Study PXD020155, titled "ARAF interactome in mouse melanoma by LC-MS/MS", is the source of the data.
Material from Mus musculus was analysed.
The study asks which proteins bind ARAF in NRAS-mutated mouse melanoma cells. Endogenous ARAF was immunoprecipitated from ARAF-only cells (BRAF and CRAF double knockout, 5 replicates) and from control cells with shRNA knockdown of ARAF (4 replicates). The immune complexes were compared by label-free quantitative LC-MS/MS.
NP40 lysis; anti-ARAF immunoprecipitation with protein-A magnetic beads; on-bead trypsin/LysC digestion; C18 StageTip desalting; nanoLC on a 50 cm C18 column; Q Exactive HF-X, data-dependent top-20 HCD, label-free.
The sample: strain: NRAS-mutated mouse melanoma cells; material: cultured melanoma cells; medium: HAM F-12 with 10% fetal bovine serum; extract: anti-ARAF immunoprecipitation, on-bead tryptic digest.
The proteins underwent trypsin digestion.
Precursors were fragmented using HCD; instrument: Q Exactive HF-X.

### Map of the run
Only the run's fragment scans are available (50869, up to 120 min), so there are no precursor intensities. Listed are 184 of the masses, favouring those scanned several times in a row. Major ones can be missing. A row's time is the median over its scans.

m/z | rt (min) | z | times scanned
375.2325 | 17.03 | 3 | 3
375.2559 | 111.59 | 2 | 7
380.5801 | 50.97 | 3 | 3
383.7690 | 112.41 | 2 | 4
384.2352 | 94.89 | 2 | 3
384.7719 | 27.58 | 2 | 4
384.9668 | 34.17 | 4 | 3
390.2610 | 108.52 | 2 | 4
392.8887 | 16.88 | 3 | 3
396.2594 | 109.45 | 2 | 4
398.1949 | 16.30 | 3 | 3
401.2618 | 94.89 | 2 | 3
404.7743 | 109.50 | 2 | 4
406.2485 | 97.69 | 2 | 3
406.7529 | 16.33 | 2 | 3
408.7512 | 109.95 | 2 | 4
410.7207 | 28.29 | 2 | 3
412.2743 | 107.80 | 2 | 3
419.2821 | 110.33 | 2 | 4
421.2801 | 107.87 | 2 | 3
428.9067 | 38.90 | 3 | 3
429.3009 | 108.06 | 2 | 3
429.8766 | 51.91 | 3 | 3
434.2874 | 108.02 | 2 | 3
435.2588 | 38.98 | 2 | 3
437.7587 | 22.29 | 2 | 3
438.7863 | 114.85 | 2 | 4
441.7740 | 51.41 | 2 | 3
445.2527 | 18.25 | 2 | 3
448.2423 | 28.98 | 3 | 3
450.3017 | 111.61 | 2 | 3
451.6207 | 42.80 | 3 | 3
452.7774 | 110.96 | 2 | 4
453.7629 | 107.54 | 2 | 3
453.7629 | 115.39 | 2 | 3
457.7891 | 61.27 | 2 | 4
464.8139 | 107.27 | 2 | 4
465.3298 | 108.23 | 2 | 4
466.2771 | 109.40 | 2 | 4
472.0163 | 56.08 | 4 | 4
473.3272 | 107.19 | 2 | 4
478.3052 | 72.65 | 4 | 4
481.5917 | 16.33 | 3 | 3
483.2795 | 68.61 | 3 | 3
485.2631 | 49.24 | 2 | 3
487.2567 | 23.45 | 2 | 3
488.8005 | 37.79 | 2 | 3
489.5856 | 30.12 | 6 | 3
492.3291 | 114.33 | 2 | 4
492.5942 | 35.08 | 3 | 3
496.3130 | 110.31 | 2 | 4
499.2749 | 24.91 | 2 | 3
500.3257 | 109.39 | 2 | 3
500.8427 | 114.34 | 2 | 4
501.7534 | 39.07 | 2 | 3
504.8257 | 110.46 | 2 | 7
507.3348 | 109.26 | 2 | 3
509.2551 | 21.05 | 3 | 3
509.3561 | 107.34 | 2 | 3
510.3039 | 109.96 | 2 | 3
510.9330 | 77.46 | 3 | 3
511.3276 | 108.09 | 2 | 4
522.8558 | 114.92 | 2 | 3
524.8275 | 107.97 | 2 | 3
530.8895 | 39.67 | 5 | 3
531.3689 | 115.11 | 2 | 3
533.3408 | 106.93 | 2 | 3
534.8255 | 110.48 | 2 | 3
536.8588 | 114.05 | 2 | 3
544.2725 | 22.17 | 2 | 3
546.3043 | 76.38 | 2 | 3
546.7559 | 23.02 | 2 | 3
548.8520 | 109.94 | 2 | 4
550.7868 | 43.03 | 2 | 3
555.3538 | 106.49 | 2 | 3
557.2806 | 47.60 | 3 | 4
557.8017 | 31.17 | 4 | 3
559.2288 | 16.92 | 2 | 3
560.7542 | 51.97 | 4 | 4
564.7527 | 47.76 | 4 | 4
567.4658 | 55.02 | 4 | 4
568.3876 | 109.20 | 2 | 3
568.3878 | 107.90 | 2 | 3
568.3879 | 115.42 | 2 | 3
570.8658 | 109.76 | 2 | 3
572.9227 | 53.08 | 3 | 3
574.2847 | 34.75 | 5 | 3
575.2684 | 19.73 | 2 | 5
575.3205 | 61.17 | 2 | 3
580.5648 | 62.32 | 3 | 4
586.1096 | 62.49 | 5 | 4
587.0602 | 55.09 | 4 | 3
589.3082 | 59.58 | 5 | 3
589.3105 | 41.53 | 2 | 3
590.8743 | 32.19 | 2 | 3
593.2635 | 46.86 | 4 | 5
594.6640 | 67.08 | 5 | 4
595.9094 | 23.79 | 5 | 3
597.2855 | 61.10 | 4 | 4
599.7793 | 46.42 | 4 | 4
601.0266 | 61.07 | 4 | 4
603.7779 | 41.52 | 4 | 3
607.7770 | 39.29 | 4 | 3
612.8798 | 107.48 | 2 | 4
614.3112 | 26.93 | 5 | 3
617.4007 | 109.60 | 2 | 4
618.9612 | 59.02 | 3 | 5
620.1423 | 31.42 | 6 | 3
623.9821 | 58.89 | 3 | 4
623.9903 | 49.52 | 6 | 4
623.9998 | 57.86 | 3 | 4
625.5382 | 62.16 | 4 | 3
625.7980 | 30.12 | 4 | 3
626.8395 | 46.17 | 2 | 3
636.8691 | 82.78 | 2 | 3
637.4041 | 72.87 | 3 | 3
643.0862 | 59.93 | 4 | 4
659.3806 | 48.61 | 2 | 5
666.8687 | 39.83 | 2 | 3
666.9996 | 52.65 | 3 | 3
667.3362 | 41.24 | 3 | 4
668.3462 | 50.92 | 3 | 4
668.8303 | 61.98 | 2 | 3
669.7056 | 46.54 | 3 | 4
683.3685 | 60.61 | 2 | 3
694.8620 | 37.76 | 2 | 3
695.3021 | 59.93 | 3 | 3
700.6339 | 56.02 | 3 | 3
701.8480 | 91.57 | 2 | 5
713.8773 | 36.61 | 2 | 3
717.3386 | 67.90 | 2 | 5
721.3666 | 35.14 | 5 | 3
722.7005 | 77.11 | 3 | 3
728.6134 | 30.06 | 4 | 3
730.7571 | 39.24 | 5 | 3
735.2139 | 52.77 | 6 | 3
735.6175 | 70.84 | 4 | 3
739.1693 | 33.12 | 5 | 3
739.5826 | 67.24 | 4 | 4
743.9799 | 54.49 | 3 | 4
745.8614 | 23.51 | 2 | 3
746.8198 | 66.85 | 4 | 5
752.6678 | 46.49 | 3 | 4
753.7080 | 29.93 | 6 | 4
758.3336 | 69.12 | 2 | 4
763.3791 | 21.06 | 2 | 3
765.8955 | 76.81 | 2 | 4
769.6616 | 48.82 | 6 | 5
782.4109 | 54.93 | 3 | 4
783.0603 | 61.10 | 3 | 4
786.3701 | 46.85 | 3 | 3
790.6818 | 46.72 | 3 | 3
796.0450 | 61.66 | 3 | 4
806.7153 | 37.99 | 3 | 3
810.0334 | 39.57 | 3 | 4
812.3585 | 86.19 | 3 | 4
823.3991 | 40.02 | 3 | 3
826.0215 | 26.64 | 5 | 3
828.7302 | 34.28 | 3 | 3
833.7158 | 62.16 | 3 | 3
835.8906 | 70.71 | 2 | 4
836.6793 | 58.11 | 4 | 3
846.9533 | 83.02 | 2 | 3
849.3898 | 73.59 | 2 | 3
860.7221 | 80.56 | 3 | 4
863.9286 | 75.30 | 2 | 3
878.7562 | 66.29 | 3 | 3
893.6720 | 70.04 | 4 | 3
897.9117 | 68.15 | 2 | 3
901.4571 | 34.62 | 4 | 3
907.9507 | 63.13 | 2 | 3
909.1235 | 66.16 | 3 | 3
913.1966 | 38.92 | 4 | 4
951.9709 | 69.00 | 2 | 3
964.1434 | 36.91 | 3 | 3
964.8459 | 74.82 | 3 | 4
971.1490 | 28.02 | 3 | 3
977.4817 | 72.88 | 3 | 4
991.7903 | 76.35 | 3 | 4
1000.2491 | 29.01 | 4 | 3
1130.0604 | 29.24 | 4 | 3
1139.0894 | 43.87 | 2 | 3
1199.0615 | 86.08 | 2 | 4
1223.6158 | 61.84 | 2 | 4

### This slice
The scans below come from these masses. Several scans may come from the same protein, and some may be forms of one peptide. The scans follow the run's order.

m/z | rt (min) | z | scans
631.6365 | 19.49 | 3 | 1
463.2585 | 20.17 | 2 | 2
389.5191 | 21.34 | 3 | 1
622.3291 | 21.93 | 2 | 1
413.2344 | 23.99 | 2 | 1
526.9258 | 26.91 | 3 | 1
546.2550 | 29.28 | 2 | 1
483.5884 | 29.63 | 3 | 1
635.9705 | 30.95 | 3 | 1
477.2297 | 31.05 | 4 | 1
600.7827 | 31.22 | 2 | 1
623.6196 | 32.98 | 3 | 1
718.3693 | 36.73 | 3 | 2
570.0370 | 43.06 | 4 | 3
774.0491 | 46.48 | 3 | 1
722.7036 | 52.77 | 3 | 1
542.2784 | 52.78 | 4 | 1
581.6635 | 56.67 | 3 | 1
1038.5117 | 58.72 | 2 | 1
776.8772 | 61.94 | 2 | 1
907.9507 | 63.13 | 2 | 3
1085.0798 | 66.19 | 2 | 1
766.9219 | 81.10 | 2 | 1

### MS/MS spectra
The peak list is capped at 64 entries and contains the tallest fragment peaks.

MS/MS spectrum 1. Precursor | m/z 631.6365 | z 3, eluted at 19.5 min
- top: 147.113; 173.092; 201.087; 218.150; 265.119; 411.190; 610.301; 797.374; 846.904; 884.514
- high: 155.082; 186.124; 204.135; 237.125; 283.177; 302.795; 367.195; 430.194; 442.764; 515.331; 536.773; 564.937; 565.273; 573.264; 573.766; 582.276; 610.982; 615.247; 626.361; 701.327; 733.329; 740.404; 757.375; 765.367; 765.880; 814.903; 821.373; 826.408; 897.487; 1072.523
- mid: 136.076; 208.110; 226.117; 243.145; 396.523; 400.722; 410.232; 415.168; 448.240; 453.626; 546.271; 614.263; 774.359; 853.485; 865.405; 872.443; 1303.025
Peak assignments: 147.11 is y1 | 218.15 is y2 | 448.24 is y4 | 821.37 is y7 | 411.19 is y7 2+ | 733.33 is y12 2+ | 797.37 is y13 2+ | 846.90 is y14 2+ | 201.09 is b2 | 1072.52 is b9 | 536.77 is b9 2+ | 757.38 is y7-CH4SO | 701.33 is y12-CH4SO 2+ | 173.09 is a2 | 610.30 is precursor-CH4SO 3+
Possible identities:
1. AEVKERTEEPM[Oxidation]ETEAK, very likely

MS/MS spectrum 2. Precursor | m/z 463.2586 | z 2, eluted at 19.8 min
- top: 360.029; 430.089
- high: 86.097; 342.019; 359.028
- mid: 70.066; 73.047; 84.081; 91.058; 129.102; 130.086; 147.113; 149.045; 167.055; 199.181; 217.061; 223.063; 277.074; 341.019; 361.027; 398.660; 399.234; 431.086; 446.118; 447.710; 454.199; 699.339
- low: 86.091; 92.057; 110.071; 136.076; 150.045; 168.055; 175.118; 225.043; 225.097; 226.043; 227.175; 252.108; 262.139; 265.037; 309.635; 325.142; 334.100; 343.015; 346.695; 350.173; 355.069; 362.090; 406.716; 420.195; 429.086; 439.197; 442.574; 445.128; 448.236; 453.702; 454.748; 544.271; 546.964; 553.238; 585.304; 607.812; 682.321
Peak assignments: 147.11 is y1 | 262.14 is y2 | 448.24 is y4 | 585.30 is y5 | 699.34 is y6 | 350.17 is y6 2+ | 406.72 is y7 2+ | 227.18 is b2 | 129.10 is y1-H2O | 130.09 is y1-NH3 | 682.32 is y6-NH3 | 199.18 is a2 | 454.75 is precursor-NH3 2+ | 84.08 is K-NH3 immonium | 86.10 is L/I immonium | 110.07 is H immonium
Possible identities:
1. ILNHSVDK, near certain

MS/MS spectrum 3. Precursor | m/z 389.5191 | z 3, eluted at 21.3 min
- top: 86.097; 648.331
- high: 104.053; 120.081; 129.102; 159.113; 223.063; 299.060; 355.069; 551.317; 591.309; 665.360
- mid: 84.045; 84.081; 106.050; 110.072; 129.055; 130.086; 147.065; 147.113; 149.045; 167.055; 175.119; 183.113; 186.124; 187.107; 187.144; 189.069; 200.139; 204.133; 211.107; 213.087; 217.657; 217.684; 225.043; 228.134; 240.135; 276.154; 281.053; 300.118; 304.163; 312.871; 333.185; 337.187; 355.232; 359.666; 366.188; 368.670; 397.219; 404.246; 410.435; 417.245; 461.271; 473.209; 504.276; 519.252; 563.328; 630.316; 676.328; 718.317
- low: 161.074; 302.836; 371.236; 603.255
Peak assignments: 106.05 is y1 | 187.11 is b2 | 368.67 is b7 2+ | 300.12 is y3-H2O | 718.32 is b7-H2O | 359.67 is b7-H2O 2+ | 159.11 is a2 | 86.10 is L/I immonium | 110.07 is H immonium
Possible identities:
1. SVTHSHSLPDS, very likely
Likely co-fragmented peptide: MGSSLER/2 at m/z 390.19, with 175.12 is y1 | 189.07 is b2 | 304.16 is y2 | 417.25 is y3 | 504.28 is y4 | 591.31 is y5 | 648.33 is y6

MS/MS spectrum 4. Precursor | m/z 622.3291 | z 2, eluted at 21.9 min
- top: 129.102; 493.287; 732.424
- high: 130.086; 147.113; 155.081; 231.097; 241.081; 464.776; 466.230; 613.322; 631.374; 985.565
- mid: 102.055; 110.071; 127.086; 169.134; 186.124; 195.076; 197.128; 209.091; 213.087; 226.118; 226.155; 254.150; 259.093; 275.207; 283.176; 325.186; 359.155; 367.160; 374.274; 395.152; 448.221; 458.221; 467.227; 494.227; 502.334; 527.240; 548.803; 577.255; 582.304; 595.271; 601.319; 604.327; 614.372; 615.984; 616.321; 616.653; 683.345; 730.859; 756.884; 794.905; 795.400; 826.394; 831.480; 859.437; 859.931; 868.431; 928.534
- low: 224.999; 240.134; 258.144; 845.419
Peak assignments: 147.11 is y1 | 275.21 is y2 | 374.27 is y3 | 502.33 is y4 | 631.37 is y5 | 732.42 is y6 | 464.78 is y8 2+ | 985.57 is y9 | 493.29 is y9 2+ | 259.09 is b2 | 129.10 is y1-H2O | 130.09 is y1-NH3 | 548.80 is y10-H2O 2+ | 241.08 is b2-H2O | 395.15 is b4-H2O | 494.23 is b5-H2O | 595.27 is b6-H2O | 102.06 is a1 | 231.10 is a2 | 613.32 is precursor-H2O 2+ | 127.09 is internal GP-CO | 155.08 is internal GP | 169.13 is internal PV-CO | 197.13 is internal PV | 254.15 is internal GPV | 359.16 is internal TEQ | 458.22 is internal VTEQ
Possible identities:
1. EEGPVTEQVKK, near certain

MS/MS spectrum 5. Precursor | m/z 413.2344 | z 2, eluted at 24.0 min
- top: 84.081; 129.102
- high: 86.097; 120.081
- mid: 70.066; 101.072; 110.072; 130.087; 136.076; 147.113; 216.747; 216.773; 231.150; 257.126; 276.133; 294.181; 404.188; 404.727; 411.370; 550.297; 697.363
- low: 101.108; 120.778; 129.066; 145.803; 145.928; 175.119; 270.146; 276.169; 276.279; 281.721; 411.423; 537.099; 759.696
Peak assignments: 147.11 is y1 | 294.18 is y2 | 550.30 is y5 | 697.36 is y6 | 276.17 is b2 | 129.10 is y1-H2O | 130.09 is y1-NH3 | 101.11 is a1 | 404.73 is precursor-NH3 2+ | 257.13 is internal GAQ | 276.13 is internal FGA | 84.08 is K-NH3 immonium | 101.07 is Q immonium | 120.08 is F immonium
Possible identities:
1. KFGAQFK, very likely

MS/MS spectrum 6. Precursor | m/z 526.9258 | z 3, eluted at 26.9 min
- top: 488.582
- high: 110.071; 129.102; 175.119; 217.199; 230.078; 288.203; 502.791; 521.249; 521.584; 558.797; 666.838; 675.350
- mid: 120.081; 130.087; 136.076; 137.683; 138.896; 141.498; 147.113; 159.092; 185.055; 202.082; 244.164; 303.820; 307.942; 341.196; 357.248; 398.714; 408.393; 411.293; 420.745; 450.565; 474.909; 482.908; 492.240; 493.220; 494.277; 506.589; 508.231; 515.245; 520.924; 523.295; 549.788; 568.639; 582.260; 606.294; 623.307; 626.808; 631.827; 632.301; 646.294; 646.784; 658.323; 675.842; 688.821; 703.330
Peak assignments: 175.12 is y1 | 288.20 is y2 | 502.79 is y7 2+ | 675.35 is y10 2+ | 488.58 is y11 3+ | 230.08 is b2 | 420.75 is y6-NH3 2+ | 494.28 is y7-NH3 2+ | 558.80 is y8-NH3 2+ | 666.84 is y10-NH3 2+ | 202.08 is a2 | 520.92 is precursor-H2O 3+ | 521.25 is precursor-NH3 3+ | 120.08 is F immonium | 521.58 is precursor-NH3 3+ isotope
Possible identities:
1. DNSEEFRQRELR, very likely

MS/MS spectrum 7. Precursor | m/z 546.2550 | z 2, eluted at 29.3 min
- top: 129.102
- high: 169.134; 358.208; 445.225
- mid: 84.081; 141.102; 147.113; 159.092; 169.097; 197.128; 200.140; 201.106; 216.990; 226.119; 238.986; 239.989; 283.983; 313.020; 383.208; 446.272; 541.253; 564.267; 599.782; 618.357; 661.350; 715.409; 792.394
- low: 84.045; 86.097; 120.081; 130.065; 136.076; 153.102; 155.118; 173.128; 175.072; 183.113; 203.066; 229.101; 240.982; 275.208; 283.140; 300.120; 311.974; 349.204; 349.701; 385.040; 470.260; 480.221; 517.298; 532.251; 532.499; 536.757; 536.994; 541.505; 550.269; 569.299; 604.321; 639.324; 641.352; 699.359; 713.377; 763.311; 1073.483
Peak assignments: 147.11 is y1 | 517.30 is y5 | 661.35 is y7 | 792.39 is y8 | 445.23 is y9 2+ | 203.07 is b2 | 300.12 is b3 | 129.10 is y1-H2O | 175.07 is a2 | 84.08 is K-NH3 immonium
Possible identities:
1. SDPMGSPVSSK, very likely

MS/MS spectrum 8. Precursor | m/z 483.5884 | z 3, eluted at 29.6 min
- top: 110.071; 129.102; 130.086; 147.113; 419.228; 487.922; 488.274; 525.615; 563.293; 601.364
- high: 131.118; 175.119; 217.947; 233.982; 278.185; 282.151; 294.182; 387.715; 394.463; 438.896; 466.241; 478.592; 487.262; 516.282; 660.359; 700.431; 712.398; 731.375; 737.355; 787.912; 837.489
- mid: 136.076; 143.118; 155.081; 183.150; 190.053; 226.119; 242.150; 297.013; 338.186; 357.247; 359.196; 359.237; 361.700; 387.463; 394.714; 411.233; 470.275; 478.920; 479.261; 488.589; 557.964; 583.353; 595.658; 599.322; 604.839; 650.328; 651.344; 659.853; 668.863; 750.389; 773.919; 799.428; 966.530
Peak assignments: 175.12 is y1 | 338.19 is y2 | 466.24 is y3 | 563.29 is y4 | 282.15 is y4 2+ | 650.33 is y5 | 737.36 is y6 | 470.28 is b4 | 583.35 is b5 | 712.40 is b6 | 799.43 is b7 | 136.08 is Y immonium
Possible identities:
1. LAREIESSPQYR, near certain

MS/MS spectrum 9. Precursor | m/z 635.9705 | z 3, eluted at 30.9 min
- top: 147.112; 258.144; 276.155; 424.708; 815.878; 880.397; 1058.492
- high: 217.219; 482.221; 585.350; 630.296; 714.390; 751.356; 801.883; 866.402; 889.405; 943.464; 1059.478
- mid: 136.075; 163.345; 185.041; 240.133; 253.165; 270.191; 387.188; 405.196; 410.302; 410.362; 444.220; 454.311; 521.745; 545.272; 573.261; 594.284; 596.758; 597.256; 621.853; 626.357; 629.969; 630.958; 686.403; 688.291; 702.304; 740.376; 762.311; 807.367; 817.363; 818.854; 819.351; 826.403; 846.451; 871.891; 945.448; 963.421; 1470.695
Peak assignments: 147.11 is y1 | 276.16 is y2 | 405.20 is y3 | 424.71 is y7 2+ | 482.22 is y8 2+ | 596.76 is y10 2+ | 762.31 is y13 2+ | 818.85 is y14 2+ | 270.19 is b2 | 454.31 is b4 | 585.35 is b5 | 714.39 is b6 | 943.46 is b8 | 1058.49 is b9 | 751.36 is b13 2+ | 815.88 is b14 2+ | 880.40 is b15 2+ | 258.14 is y2-H2O | 387.19 is y3-H2O | 253.17 is b2-NH3 | 807.37 is b14-NH3 2+ | 871.89 is b15-NH3 2+ | 686.40 is a6 | 629.97 is precursor-H2O 3+ | 630.30 is precursor-NH3 3+ | 444.22 is internal GRTE | 597.26 is y10 2+ isotope | 819.35 is y14 2+ isotope
Possible identities:
1. LRIAMENDDGRTEEEK, near certain

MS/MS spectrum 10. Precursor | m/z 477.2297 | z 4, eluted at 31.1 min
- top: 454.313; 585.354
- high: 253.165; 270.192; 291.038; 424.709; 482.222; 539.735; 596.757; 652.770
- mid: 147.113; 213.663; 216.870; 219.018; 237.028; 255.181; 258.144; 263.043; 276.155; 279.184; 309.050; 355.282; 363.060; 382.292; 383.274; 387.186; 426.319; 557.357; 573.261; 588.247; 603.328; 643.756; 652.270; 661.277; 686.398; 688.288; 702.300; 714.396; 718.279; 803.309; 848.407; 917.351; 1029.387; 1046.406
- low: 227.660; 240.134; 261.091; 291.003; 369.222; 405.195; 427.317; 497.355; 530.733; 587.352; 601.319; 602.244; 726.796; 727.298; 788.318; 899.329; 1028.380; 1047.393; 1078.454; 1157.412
The same neutral mass as scan 9, at another charge and at about the same time. Recurring here: scan 9's b5, b6, y1, y2, y3, y7 2+, y8 2+ and y10 2+.
Peak assignments: 147.11 is y1 | 276.16 is y2 | 405.20 is y3 | 848.41 is y7 | 424.71 is y7 2+ | 482.22 is y8 2+ | 1078.45 is y9 | 539.74 is y9 2+ | 596.76 is y10 2+ | 661.28 is y11 2+ | 726.80 is y12 2+ | 270.19 is b2 | 383.27 is b3 | 454.31 is b4 | 227.66 is b4 2+ | 585.35 is b5 | 714.40 is b6 | 258.14 is y2-H2O | 387.19 is y3-H2O | 530.73 is y9-H2O 2+ | 588.25 is y10-NH3 2+ | 652.27 is y11-H2O 2+ | 652.77 is y11-NH3 2+ | 718.28 is y12-NH3 2+ | 253.17 is b2-NH3 | 355.28 is a3 | 426.32 is a4 | 557.36 is a5 | 686.40 is a6 | 261.09 is internal ME | 727.30 is y12 2+ isotope
Possible identities:
1. LRIAMENDDGRTEEEK, near certain

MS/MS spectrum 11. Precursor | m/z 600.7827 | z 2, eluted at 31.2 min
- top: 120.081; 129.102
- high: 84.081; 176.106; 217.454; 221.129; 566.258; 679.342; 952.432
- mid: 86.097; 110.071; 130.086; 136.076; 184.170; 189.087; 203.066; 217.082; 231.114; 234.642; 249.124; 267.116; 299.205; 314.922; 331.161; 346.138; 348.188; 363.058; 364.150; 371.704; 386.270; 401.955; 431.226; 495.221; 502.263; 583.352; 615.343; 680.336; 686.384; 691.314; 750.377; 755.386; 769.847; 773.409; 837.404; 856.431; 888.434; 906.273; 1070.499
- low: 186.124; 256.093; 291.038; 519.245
Peak assignments: 348.19 is y3 | 495.22 is y4 | 566.26 is y5 | 679.34 is y6 | 750.38 is y7 | 837.40 is y8 | 952.43 is y9 | 249.12 is b2 | 364.15 is b3 | 129.10 is y1-H2O | 130.09 is y1-NH3 | 331.16 is y3-NH3 | 431.23 is y4-CH4SO | 502.26 is y5-CH4SO | 615.34 is y6-CH4SO | 686.38 is y7-CH4SO | 773.41 is y8-CH4SO | 888.43 is y9-CH4SO | 231.11 is b2-H2O | 346.14 is b3-H2O | 221.13 is a2 | 189.09 is internal TD-CO | 203.07 is internal DS | 217.08 is internal TD | 84.08 is K-NH3 immonium | 86.10 is L/I immonium | 120.08 is F immonium
Possible identities:
1. FTDSAIAM[Oxidation]NSK, near certain

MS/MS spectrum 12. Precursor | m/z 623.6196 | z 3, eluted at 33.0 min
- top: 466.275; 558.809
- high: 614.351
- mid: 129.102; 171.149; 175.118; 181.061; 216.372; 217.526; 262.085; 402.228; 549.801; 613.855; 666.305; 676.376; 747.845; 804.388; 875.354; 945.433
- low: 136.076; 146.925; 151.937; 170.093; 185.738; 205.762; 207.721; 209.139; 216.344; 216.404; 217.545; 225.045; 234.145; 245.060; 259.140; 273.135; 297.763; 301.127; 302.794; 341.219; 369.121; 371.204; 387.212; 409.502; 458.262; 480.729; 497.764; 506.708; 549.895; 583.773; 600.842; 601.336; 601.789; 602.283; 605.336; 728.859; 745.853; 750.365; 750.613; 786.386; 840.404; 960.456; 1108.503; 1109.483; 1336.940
Peak assignments: 786.39 is y7 | 960.46 is y9 | 480.73 is y9 2+ | 601.79 is y11 2+ | 666.31 is y12 2+ | 747.85 is y13 2+ | 804.39 is y14 2+ | 262.09 is b2 | 129.10 is y1-H2O | 273.14 is y5-NH3 2+ | 245.06 is b2-NH3 | 602.28 is precursor-CH4SO 3+ | 136.08 is Y immonium
Possible identities:
1. NM[Oxidation]LYEELSSSHSDRGK, very likely

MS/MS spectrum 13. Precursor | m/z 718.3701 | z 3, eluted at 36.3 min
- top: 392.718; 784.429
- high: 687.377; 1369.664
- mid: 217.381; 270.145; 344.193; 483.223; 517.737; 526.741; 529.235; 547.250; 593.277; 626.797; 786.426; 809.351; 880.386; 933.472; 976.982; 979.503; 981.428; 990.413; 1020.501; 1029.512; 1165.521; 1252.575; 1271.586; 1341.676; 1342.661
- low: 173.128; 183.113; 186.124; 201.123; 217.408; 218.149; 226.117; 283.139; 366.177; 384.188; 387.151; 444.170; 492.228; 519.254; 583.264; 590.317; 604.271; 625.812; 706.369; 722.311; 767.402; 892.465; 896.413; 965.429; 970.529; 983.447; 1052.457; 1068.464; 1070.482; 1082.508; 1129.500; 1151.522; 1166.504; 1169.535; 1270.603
Peak assignments: 590.32 is y6 | 687.38 is y7 | 344.19 is y7 2+ | 784.43 is y8 | 392.72 is y8 2+ | 970.53 is y10 | 706.37 is y15 2+ | 933.47 is y19 2+ | 976.98 is y20 2+ | 1020.50 is y21 2+ | 201.12 is b2 | 1270.60 is b13 | 1369.66 is b14 | 767.40 is y8-NH3 | 183.11 is b2-H2O | 270.15 is b3-H2O | 1252.58 is b13-H2O | 626.80 is b13-H2O 2+ | 173.13 is a2 | 1341.68 is a14
Possible identities:
1. LSSPSNRPSGEASVPPTSAVGR, very likely

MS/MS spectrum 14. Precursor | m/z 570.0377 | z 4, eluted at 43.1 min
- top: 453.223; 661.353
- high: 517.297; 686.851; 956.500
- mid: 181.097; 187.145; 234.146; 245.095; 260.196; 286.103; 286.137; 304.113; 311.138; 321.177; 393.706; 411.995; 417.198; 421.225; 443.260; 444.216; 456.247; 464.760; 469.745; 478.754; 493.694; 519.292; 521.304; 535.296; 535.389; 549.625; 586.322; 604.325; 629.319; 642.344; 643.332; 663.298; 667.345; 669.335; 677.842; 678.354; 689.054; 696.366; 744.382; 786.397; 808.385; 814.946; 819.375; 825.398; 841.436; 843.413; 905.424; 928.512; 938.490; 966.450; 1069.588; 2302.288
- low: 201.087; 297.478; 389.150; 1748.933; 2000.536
Peak assignments: 234.15 is y2 | 321.18 is y3 | 517.30 is y5 | 604.33 is y6 | 661.35 is y7 | 808.39 is y8 | 453.22 is y9 2+ | 443.26 is b4 | 786.40 is b7 | 393.71 is b7 2+ | 843.41 is b8 | 956.50 is b9 | 478.75 is b9 2+ | 1069.59 is b10 | 535.30 is b10 2+ | 686.85 is b13 2+ | 586.32 is y6-H2O | 643.33 is y7-H2O | 744.38 is y8-CH4SO | 841.44 is y9-CH4SO | 421.23 is y9-CH4SO 2+ | 444.22 is y9-H2O 2+ | 825.40 is b8-H2O | 938.49 is b9-H2O | 469.75 is b9-H2O 2+ | 677.84 is b13-H2O 2+ | 928.51 is a9 | 245.10 is internal PM[Oxidation] | 286.10 is internal TSD-H2O | 286.14 is internal DGL | 304.11 is internal TSD | 389.15 is internal PM[Oxidation]GS | 417.20 is internal LTSD
Possible identities:
1. GKEKEVDGLLTSDPM[Oxidation]GSPVSSK, near certain

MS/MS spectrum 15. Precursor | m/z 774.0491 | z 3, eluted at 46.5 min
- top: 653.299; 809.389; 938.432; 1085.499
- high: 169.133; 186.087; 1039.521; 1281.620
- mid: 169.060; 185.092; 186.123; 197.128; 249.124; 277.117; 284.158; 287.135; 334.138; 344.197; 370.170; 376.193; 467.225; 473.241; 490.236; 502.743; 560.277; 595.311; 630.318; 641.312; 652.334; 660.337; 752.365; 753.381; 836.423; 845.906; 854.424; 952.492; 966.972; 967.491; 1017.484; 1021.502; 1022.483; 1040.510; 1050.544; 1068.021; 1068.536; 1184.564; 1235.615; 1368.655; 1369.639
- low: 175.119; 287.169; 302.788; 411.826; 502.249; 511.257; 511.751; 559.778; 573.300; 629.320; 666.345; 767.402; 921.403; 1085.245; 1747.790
Peak assignments: 175.12 is y1 | 376.19 is y3 | 490.24 is y4 | 653.30 is y5 | 752.37 is y6 | 809.39 is y7 | 938.43 is y8 | 1085.50 is y9 | 1184.56 is y10 | 1281.62 is y11 | 641.31 is y11 2+ | 1368.66 is y12 | 845.91 is y15 2+ | 966.97 is y18 2+ | 1068.02 is y20 2+ | 186.09 is b2 | 287.14 is b3 | 573.30 is b6 | 630.32 is b7 | 952.49 is b10 | 1039.52 is b11 | 921.40 is y8-NH3 | 169.06 is b2-NH3 | 370.17 is b4-H2O | 1021.50 is b11-H2O | 1022.48 is b11-NH3 | 511.26 is b11-H2O 2+ | 511.75 is b11-NH3 2+ | 559.78 is b12-H2O 2+ | 560.28 is b12-NH3 2+ | 169.13 is internal PV-CO | 185.09 is internal SP | 186.12 is internal GK | 197.13 is internal PV | 249.12 is internal FE-CO | 277.12 is internal FE | 284.16 is internal SPV | 287.17 is internal TGK | 334.14 is internal FEG | 344.20 is internal PVF | 473.24 is internal PVFE
Possible identities:
1. GQTTGKGPPQSPVFEGVYNNSR, near certain

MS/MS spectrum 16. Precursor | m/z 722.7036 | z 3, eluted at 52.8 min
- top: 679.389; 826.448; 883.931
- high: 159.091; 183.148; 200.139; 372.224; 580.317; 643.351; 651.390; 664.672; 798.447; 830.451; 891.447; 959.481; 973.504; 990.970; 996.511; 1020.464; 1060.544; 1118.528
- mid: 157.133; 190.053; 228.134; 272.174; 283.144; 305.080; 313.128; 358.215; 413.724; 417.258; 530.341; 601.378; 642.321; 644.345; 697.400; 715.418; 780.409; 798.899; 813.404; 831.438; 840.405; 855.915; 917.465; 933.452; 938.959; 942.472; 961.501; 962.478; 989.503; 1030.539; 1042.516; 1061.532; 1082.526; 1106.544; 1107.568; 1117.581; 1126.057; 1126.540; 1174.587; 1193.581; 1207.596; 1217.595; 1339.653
Peak assignments: 417.26 is y4 | 530.34 is y5 | 601.38 is y6 | 715.42 is y7 | 358.22 is y7 2+ | 830.45 is y8 | 959.48 is y9 | 1106.54 is y10 | 1193.58 is y11 | 697.40 is b6 | 826.45 is b7 | 413.72 is b7 2+ | 973.50 is b8 | 1060.54 is b9 | 1207.60 is b10 | 942.47 is y9-NH3 | 679.39 is b6-H2O | 1042.52 is b9-H2O | 157.13 is a2 | 798.45 is a7
Possible identities:
1. AIIRENEFSFEDNAIRGGK, near certain

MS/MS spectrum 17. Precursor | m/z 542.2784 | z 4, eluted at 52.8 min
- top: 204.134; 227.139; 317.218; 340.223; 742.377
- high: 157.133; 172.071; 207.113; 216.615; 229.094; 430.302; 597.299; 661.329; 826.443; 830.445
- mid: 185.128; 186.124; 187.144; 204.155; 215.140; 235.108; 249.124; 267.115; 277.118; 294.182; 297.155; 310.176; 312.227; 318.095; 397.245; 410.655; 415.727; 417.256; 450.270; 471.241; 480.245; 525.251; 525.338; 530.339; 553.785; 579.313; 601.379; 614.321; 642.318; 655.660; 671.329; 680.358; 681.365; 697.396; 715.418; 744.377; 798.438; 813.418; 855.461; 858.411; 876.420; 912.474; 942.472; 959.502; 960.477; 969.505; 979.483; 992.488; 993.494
The same neutral mass as scan 16, at another charge and at about the same time. The peaks in common include scan 16's b6, b7, y4, y5, y6, y7 and y8.
Peak assignments: 204.13 is y2 | 417.26 is y4 | 530.34 is y5 | 601.38 is y6 | 715.42 is y7 | 830.45 is y8 | 415.73 is y8 2+ | 480.25 is y9 2+ | 553.79 is y10 2+ | 597.30 is y11 2+ | 661.33 is y17 3+ | 185.13 is b2 | 697.40 is b6 | 826.44 is b7 | 186.12 is y2-H2O | 813.42 is y8-NH3 | 942.47 is y9-NH3 | 471.24 is y9-H2O 2+ | 157.13 is a2
Possible identities:
1. AIIRENEFSFEDNAIRGGK, near certain
Likely co-fragmented peptide: NGGIYEGVFK/2 at m/z 542.28, with 172.07 is b2 | 229.09 is b3 | 294.18 is y2 | 450.27 is y4 | 579.31 is y5 | 742.38 is y6 | 855.46 is y7 | 969.51 is y9

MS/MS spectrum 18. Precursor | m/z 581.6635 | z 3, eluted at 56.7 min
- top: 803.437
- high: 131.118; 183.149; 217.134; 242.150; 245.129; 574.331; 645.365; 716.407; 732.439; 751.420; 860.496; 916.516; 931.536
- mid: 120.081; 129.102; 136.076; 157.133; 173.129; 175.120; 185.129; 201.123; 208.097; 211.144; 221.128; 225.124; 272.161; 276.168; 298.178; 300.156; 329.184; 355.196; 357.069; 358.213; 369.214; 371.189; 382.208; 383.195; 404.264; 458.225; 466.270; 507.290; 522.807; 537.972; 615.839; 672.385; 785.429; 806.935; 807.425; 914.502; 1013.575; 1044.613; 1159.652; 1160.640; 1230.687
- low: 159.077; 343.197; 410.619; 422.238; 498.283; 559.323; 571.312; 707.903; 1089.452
Peak assignments: 175.12 is y1 | 276.17 is y2 | 404.26 is y3 | 732.44 is y6 | 860.50 is y7 | 931.54 is y8 | 466.27 is y8 2+ | 1044.61 is y9 | 522.81 is y9 2+ | 1159.65 is y10 | 1230.69 is y11 | 615.84 is y11 2+ | 672.39 is y12 2+ | 707.90 is y13 2+ | 751.42 is y14 2+ | 242.15 is b2 | 329.18 is b3 | 358.21 is y6-NH3 2+ | 422.24 is y7-NH3 2+ | 914.50 is y8-NH3 | 571.31 is y10-H2O 2+ | 806.94 is y15-NH3 2+ | 225.12 is b2-NH3 | 382.21 is b4-H2O | 383.20 is b4-NH3 | 272.16 is internal SAL | 300.16 is internal LAD | 343.20 is internal SALA
Possible identities:
1. IQSALADIAQSQLKTR, near certain

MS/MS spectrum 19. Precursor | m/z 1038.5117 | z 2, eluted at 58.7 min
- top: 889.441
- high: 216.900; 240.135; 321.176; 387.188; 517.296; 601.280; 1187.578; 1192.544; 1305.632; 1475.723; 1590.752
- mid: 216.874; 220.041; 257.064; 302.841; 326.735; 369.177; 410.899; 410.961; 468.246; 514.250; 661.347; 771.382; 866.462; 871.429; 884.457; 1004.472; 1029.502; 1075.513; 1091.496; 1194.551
Compared with scan 7, the neutral mass is about 984.51 Da heavier. Shared peaks include that scan's y5 and y7. Shifted by that mass: that scan's b2 to 1187.58 (b11 here).
Peak assignments: 321.18 is y3 | 517.30 is y5 | 661.35 is y7 | 889.44 is y9 | 1004.47 is y10 | 1091.50 is y11 | 1192.54 is y12 | 1305.63 is y13 | 1475.72 is y15 | 1590.75 is y16 | 387.19 is b3 | 601.28 is b5 | 771.38 is b7 | 884.46 is b8 | 1187.58 is b11 | 871.43 is y9-H2O | 240.14 is b2-H2O | 369.18 is b3-H2O | 468.25 is b4-H2O | 866.46 is b8-H2O | 1029.50 is precursor-H2O 2+
Possible identities:
1. EKEVDGLLTSDPMGSPVSSK, near certain

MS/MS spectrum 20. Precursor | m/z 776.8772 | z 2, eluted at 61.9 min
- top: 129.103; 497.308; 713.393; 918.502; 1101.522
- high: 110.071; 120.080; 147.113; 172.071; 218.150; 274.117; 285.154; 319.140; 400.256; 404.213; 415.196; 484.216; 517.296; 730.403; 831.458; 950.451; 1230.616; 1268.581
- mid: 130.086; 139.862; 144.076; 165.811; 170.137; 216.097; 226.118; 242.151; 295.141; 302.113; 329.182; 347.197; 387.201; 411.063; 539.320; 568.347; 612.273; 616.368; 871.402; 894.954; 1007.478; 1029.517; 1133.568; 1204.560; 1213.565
Peak assignments: 147.11 is y1 | 400.26 is y4 | 497.31 is y5 | 568.35 is y6 | 1007.48 is y9 | 1268.58 is y11 | 172.07 is b2 | 285.15 is b3 | 129.10 is y1-H2O | 130.09 is y1-NH3 | 144.08 is a2 | 120.08 is F immonium
Possible identities:
1. NGLNFM[Oxidation]YEAPPGVK, near certain

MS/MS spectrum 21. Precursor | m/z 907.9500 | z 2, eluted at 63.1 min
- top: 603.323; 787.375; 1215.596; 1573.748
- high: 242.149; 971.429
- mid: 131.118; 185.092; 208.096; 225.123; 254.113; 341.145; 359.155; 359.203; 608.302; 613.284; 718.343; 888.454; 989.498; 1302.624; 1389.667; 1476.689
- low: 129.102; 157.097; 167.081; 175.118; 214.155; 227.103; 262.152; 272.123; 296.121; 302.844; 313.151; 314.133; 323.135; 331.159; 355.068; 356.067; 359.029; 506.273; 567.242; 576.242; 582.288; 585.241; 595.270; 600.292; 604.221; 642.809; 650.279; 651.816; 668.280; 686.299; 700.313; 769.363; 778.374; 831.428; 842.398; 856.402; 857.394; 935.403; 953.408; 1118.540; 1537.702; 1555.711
Peak assignments: 175.12 is y1 | 262.15 is y2 | 359.20 is y3 | 506.27 is y4 | 603.32 is y5 | 718.34 is y6 | 831.43 is y7 | 888.45 is y8 | 989.50 is y9 | 1118.54 is y10 | 1215.60 is y11 | 608.30 is y11 2+ | 1302.62 is y12 | 651.82 is y12 2+ | 1389.67 is y13 | 1476.69 is y14 | 1573.75 is y15 | 787.38 is y15 2+ | 242.15 is b2 | 600.29 is b6 | 642.81 is y12-H2O 2+ | 1555.71 is y15-H2O | 778.37 is y15-H2O 2+ | 842.40 is y16-H2O 2+ | 225.12 is b2-NH3 | 582.29 is b6-H2O | 214.16 is a2 | 157.10 is internal PS-CO | 167.08 is internal PS-H2O | 185.09 is internal PS | 227.10 is internal PE | 254.11 is internal PSS-H2O | 272.12 is internal PSS | 296.12 is internal SPE-H2O | 313.15 is internal QPS | 314.13 is internal SPE | 359.16 is internal PSSS | 613.28 is internal PETGLD
Possible identities:
1. LQPSSSPETGLDPFPSR, near certain

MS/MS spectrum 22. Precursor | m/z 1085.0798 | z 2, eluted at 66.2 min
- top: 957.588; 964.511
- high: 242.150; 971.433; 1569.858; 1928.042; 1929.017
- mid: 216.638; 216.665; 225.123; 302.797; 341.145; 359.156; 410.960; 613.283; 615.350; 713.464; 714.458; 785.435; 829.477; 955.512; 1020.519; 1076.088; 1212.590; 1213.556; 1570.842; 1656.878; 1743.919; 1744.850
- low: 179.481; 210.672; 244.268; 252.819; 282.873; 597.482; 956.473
Against scan 21, the neutral mass is about 354.26 Da heavier. Recurring here: that scan's b2. Moved by the same mass, divided by the ion's charge: scan 21's y3 to 713.46 (y6 here), y5 to 957.59 (y8 here), y11 to 1569.86 (y14 here), y11 2+ to 785.44 (y14 2+ here), y12 to 1656.88 (y15 here).
Peak assignments: 713.46 is y6 | 957.59 is y8 | 1569.86 is y14 | 785.44 is y14 2+ | 1656.88 is y15 | 1743.92 is y16 | 1928.04 is y18 | 964.51 is y18 2+ | 242.15 is b2 | 1212.59 is b12 | 955.51 is y18-H2O 2+ | 225.12 is b2-NH3 | 1076.09 is precursor-H2O 2+ | 359.16 is internal PSSS | 613.28 is internal PETGLD
Possible identities:
1. LQPSSSPETGLDPFPSRILK, very likely

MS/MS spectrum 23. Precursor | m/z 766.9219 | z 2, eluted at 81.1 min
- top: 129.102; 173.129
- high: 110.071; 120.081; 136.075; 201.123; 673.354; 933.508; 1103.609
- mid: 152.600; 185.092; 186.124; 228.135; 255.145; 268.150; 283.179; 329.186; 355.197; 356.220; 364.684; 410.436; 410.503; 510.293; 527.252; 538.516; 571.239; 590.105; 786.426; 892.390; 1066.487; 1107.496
Peak assignments: 510.29 is y4 | 673.35 is y5 | 933.51 is y7 | 1103.61 is y9 | 201.12 is b2 | 329.19 is b3 | 129.10 is y1-H2O | 173.13 is a2 | 527.25 is internal YSLY | 120.08 is F immonium | 136.08 is Y immonium
Possible identities:
1. TVQTAVFLYSLYK, near certain

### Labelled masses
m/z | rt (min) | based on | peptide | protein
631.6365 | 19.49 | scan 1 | AEVKERTEEPM[Oxidation]ETEAK | Chd4
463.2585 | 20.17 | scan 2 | ILNHSVDK | Chd4
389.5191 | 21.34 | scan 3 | SVTHSHSLPDS | Med21
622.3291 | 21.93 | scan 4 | EEGPVTEQVKK | Atxn2l
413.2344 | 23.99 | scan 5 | KFGAQFK | Atxn2l
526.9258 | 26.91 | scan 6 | DNSEEFRQRELR | Atxn2l
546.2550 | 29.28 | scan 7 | SDPMGSPVSSK | Atxn2l
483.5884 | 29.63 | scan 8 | LAREIESSPQYR | Atxn2l
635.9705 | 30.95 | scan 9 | LRIAMENDDGRTEEEK | Atxn2l
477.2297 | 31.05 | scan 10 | LRIAMENDDGRTEEEK | Atxn2l
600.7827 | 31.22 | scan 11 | FTDSAIAM[Oxidation]NSK | Atxn2l
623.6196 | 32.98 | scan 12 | NM[Oxidation]LYEELSSSHSDRGK | Cir1
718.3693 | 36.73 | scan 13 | LSSPSNRPSGEASVPPTSAVGR | a variant or close relative of Atxn2l
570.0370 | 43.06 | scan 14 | GKEKEVDGLLTSDPM[Oxidation]GSPVSSK | Atxn2l
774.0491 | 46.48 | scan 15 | GQTTGKGPPQSPVFEGVYNNSR | Atxn2l
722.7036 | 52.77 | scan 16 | AIIRENEFSFEDNAIRGGK | Chd4
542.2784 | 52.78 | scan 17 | AIIRENEFSFEDNAIRGGK | Chd4
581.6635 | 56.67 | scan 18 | IQSALADIAQSQLKTR | Med21
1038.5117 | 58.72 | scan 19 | EKEVDGLLTSDPMGSPVSSK | Atxn2l
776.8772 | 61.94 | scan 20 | NGLNFM[Oxidation]YEAPPGVK | Cir1
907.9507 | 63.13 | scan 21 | LQPSSSPETGLDPFPSR | Atxn2l
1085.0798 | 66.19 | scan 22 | LQPSSSPETGLDPFPSRILK | Atxn2l
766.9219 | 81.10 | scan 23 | TVQTAVFLYSLYK | Chd4

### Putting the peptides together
- Scans 1, 2, 16, 17 and 23: 4 peptides of Chromodomain-helicase-DNA-binding protein 4 (Chd4, Q6PDQ2). These scans cover residues 620-627, 751-763, 807-825 and 1624-1639 of its 1915 residues.
- Scans 3 and 18: 2 peptides of Mediator of RNA polymerase II transcription subunit 21 (Med21, Q9CQ39). These scans cover residues 118-144 of its 144 residues.
- Scans 4, 5, 6, 7, 8, 9, 10, 11, 13, 14, 15, 19, 21 and 22: 13 peptides of Ataxin-2-like protein (Atxn2l, Q7TQH0) or of its close relatives.
- Scans 12 and 20: 2 peptides of Corepressor interacting with RBPJ 1 (Cir1, Q9DA19). These scans cover residues 66-79 and 330-345 of its 450 residues.